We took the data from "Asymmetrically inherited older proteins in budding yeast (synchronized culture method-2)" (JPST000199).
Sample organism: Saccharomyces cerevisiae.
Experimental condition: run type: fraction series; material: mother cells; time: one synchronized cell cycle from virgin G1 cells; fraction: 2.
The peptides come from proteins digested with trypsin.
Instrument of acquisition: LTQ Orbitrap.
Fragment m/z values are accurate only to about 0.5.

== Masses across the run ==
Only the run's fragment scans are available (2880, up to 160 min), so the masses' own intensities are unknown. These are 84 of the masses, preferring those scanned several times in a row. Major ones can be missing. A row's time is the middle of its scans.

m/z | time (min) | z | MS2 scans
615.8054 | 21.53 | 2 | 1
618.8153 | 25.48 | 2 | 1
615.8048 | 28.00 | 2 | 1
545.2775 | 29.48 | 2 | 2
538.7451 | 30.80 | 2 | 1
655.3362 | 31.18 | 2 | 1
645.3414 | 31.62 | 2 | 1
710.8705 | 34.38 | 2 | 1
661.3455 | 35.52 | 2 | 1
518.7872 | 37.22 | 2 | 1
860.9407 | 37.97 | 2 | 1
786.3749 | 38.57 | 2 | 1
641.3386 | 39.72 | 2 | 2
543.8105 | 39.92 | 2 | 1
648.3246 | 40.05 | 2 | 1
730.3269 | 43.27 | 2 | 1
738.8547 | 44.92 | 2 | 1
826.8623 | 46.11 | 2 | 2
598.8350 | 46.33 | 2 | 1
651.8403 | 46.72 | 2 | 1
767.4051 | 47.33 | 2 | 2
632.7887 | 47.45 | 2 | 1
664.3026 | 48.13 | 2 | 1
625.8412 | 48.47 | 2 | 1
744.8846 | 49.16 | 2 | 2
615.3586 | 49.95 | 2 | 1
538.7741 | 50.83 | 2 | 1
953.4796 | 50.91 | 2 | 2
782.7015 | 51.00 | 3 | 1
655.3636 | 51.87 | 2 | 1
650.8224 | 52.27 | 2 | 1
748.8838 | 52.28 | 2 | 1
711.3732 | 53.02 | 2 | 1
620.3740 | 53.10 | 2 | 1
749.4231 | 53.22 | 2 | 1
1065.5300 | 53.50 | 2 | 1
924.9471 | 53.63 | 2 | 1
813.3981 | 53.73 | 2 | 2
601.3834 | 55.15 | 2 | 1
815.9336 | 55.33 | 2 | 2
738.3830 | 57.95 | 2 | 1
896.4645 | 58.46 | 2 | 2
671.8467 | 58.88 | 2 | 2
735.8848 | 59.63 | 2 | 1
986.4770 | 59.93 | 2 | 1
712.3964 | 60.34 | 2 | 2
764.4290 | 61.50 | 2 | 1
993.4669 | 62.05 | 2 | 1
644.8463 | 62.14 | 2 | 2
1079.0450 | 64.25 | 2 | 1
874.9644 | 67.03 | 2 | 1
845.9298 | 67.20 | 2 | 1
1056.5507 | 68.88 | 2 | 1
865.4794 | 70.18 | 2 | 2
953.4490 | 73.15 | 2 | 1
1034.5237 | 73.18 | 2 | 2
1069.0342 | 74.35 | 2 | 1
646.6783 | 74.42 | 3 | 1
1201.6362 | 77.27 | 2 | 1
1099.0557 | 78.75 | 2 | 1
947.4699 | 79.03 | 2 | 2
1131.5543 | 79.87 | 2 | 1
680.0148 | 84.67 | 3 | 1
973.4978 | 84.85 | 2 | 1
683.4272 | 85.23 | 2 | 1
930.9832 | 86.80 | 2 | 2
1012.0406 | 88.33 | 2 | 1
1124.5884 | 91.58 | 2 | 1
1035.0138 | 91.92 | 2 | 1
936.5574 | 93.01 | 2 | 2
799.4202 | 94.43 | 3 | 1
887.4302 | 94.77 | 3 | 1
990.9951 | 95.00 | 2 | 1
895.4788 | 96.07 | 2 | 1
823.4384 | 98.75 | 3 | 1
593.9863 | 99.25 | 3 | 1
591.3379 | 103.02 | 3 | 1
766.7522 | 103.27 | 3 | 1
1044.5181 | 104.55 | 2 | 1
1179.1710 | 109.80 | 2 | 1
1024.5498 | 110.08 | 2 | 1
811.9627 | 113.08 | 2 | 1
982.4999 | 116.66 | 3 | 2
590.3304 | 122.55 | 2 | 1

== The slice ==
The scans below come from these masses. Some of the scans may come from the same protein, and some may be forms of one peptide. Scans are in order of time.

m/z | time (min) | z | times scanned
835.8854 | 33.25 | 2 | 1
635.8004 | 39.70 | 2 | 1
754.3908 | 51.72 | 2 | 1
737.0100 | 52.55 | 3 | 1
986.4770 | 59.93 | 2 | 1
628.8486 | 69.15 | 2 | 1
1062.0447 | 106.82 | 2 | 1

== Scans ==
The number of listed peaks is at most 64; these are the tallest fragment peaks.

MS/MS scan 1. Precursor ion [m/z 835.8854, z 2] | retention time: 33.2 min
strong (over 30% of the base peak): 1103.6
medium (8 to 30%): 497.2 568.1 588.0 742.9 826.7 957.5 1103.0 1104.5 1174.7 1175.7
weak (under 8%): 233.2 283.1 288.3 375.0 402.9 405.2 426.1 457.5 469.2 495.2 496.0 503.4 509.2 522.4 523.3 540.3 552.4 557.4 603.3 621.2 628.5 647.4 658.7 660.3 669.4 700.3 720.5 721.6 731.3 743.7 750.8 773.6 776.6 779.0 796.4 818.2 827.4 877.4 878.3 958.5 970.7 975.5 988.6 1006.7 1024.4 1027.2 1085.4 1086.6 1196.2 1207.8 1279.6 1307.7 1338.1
Matches: {"ADFYAPETEGDEAKK": 0.99}
Fragment matches:
y4-H2O	457.5
a4	469.2
b4	497.2
a5	540.3
y10++	552.4
b5	568.1
y11++	588.0
y12++	669.4
y13++	742.9
precursor-H2O++	826.7
y9-H2O	988.6
b9	1024.4
y10	1103.6
y10 13C	1104.5
y11	1174.7
y11 13C	1175.7

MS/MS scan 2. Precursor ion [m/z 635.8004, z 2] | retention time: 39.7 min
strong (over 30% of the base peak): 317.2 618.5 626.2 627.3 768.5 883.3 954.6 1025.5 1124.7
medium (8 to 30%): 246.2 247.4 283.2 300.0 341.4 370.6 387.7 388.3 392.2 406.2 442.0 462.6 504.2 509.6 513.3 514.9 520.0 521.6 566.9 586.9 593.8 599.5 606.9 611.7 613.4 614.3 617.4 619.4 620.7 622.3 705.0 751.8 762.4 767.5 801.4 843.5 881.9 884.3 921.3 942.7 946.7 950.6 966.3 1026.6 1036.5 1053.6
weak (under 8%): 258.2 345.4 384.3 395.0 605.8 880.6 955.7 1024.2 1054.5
Matches: {"NMAADQMGDLAK[+6.0201]": 0.75, "another sequence or form": 0.25}
Fragment matches:
b2	246.2
b3	317.2
b4	388.3
b6-H2O	613.4
b6-NH3	614.3
precursor-H2O++	627.3
b7	762.4
y7	768.5
b8-H2O	801.4
y9	954.6
y9 13C	955.7
y10	1025.5
y10 13C	1026.6

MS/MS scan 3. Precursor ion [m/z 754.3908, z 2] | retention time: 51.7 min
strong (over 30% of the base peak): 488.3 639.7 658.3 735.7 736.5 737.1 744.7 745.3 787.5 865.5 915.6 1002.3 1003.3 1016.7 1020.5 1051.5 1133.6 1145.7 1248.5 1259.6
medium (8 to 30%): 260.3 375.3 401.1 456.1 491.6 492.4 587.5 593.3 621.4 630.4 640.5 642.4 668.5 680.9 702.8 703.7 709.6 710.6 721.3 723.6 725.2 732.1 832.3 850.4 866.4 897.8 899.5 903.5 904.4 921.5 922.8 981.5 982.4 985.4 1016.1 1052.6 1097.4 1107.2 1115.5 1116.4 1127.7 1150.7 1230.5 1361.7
Matches: {"FTNETQEAVLDLK": 0.99}
Fragment matches:
y2	260.3
y3	375.3
y4	488.3
y5	587.5
b5	593.3
y11++	630.4
y6	658.3
y12++	680.9
b6	721.3
precursor-H2O++	745.3
y7	787.5
b7-H2O	832.3
b7	850.4
b8-H2O	903.5
b8-NH3	904.4
y8	915.6
b8	921.5
y9	1016.7
b9	1020.5
b10	1133.6
y10	1145.7
b11	1248.5
y11	1259.6
b12	1361.7

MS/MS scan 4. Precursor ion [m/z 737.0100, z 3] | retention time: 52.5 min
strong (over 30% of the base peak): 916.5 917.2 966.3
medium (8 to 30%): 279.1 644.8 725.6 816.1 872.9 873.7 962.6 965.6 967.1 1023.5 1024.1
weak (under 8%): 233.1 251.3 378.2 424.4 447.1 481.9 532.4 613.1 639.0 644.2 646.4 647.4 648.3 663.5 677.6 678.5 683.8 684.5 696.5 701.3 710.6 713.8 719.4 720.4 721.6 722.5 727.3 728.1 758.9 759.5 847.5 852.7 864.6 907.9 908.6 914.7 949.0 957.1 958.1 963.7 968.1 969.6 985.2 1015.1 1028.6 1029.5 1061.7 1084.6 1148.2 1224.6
Matches: {"YDVSNNYEYVDSIDLHEK[+6.0201]": 0.99}
Fragment matches:
a2	251.3
b2	279.1
b3	378.2
y4	532.4
y10++	613.1
y16+++	644.8
y5	647.4
y5 13C	648.3
y11++	677.6
b12++	725.6
y12++	758.9
y13++	816.1
y7	847.5
y14++	872.9
y15++	916.5
y16-H2O++	957.1
y8	962.6
y8 13C	963.7
y16++	966.3
y17++	1023.5
y9	1061.7
y10	1224.6

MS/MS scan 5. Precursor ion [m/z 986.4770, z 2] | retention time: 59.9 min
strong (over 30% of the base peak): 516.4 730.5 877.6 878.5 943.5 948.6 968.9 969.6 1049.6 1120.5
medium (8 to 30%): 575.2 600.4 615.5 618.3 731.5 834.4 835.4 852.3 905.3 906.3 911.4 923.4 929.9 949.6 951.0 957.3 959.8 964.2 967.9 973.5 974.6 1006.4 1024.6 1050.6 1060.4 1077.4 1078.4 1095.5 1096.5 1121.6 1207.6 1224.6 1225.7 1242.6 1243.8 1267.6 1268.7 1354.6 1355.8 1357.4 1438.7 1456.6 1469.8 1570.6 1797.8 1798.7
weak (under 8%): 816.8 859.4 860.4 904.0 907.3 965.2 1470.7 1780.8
Matches: {"ISSNTDSFATAFDVNQVR": 0.99}
Fragment matches:
y4	516.4
b6-H2O	600.4
y5	615.5
b6	618.3
y6	730.5
y6 13C	731.5
b8-H2O	834.4
b8-NH3	835.4
y7-NH3	860.4
y7	877.6
y7 13C	878.5
b9	923.4
y8	948.6
y8 13C	949.6
b10	1024.6
y9	1049.6
y9 13C	1050.6
b11	1095.5
b11 13C	1096.5
y10	1120.5
y10 13C	1121.6
b12-H2O	1224.6
b12	1242.6
y12	1354.6
y12 13C	1355.8
b14-H2O	1438.7
b14	1456.6
y13	1469.8
y13 13C	1470.7
b17-NH3	1780.8
b17	1797.8
b17 13C	1798.7

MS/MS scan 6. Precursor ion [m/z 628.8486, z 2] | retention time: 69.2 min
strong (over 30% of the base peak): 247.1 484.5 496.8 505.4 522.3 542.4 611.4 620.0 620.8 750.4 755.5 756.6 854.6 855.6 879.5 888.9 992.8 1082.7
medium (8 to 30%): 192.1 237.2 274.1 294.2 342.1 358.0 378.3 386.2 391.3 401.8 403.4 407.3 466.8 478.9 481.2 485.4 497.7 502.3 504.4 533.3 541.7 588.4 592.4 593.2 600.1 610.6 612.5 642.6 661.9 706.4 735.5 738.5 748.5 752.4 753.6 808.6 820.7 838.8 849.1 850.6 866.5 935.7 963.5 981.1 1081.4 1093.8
Matches: {"YTIEDIDILR[+6.0201]": 0.99}
Fragment matches:
a2	237.2
b2-H2O	247.1
y2	294.2
b3	378.3
y3	407.3
y8++	496.8
y4-H2O	504.4
y4	522.3
precursor-H2O++	620.0
b6	735.5
y6	750.4
y7	879.5
b8	963.5

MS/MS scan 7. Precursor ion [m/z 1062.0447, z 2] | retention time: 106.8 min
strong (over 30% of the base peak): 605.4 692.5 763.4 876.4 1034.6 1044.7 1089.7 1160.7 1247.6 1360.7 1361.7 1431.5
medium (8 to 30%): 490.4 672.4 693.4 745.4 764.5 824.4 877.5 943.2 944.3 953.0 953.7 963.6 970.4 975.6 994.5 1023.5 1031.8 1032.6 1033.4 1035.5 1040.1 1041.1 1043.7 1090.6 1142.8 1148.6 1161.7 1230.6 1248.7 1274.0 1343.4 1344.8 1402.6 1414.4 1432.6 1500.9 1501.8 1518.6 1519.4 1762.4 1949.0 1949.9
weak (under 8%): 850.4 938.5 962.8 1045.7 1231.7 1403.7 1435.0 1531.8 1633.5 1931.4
Matches: {"FAPIYEEIANVLASDESVR": 0.99}
Fragment matches:
y4	490.4
y5	605.4
y6	692.5
y7-H2O	745.4
y7	763.4
y7 13C	764.5
b7	850.4
y8	876.4
y8 13C	877.5
y17++	953.0
b8	963.6
y9	975.6
b9	1034.6
b9 13C	1035.5
y10	1089.7
y10 13C	1090.6
b10	1148.6
y11	1160.7
y11 13C	1161.7
b11-NH3	1230.6
b11-NH3 13C	1231.7
b11	1247.6
b11 13C	1248.7
b12	1360.7
b12 13C	1361.7
y13	1402.6
b13	1431.5
b13 13C	1432.6
b14-H2O	1500.9
b14	1518.6
b14 13C	1519.4
y14	1531.8
b18	1949.0
b18 13C	1949.9

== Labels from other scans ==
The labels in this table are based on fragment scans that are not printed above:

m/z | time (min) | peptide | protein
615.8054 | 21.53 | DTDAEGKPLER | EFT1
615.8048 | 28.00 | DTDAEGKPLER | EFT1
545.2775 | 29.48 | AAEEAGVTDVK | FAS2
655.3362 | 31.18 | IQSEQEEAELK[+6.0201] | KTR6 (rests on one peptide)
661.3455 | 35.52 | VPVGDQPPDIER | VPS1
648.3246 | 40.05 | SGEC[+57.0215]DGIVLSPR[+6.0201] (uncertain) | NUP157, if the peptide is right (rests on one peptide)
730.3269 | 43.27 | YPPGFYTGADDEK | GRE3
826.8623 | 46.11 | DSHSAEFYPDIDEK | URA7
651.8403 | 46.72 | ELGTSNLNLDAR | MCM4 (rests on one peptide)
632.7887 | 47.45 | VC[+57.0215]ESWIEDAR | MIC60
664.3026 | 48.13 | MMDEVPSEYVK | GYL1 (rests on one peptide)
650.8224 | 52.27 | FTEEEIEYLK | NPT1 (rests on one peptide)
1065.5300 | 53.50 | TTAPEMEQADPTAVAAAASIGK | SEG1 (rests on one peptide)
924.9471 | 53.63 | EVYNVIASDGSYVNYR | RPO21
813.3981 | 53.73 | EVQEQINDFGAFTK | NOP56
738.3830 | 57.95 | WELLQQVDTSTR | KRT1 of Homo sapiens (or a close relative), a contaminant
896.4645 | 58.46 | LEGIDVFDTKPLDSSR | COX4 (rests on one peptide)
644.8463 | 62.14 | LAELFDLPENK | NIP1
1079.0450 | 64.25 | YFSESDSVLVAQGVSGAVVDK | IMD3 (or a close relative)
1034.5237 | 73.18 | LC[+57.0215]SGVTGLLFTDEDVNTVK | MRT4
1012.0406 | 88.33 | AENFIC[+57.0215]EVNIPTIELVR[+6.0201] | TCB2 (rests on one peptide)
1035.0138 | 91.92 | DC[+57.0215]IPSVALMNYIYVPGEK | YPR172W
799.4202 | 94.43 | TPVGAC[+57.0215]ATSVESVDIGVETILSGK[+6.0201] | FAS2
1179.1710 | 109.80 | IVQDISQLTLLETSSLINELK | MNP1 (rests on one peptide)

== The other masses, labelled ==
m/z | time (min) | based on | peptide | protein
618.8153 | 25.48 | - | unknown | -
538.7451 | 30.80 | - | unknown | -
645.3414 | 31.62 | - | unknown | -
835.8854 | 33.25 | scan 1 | ADFYAPETEGDEAKK | DRS1
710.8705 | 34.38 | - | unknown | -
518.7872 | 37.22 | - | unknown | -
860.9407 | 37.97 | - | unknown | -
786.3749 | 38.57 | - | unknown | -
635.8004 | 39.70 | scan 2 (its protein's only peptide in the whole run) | NMAADQMGDLAK[+6.0201] (uncertain) | MOT1, if the peptide is right (rests on one peptide)
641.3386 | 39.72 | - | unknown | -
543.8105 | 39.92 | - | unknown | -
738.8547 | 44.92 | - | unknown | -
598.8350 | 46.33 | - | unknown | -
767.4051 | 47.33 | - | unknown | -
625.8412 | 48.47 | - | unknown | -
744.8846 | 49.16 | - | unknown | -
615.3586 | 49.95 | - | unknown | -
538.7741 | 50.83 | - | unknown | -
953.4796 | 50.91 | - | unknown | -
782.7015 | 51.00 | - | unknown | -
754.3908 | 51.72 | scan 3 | FTNETQEAVLDLK | SEC21
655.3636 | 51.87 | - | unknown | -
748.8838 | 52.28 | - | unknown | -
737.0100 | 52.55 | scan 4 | YDVSNNYEYVDSIDLHEK[+6.0201] | TIF34
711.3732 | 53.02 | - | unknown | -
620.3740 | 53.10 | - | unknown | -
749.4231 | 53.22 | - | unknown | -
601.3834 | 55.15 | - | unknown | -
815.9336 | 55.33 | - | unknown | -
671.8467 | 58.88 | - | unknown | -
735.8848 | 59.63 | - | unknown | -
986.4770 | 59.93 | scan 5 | ISSNTDSFATAFDVNQVR | SEC21
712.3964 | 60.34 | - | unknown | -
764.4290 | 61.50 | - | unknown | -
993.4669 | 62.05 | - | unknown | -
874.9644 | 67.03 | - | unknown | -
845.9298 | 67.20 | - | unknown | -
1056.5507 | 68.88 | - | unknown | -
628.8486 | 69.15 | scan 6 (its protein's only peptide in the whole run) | YTIEDIDILR[+6.0201] | MYO2 (rests on one peptide)
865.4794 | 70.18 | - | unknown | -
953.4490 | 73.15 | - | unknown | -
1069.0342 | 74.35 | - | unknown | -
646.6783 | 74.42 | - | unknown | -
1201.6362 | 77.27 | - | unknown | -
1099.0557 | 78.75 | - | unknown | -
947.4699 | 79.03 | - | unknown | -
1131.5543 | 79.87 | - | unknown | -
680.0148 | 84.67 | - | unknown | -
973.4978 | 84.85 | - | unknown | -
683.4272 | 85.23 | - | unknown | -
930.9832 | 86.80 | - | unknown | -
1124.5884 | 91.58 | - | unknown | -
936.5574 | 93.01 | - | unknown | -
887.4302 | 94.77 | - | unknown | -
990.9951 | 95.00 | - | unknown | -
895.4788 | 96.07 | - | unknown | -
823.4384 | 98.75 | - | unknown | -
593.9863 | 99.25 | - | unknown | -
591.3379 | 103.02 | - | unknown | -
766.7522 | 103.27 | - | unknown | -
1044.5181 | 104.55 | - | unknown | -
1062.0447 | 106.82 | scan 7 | FAPIYEEIANVLASDESVR | EUG1
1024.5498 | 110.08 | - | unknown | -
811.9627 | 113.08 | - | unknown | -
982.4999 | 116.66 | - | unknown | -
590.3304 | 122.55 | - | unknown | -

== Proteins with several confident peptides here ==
- Scans 3 and 5: 2 peptides of Coatomer subunit gamma (SEC21, P32074). These scans cover residues 174-186 and 590-607 of its 935 residues.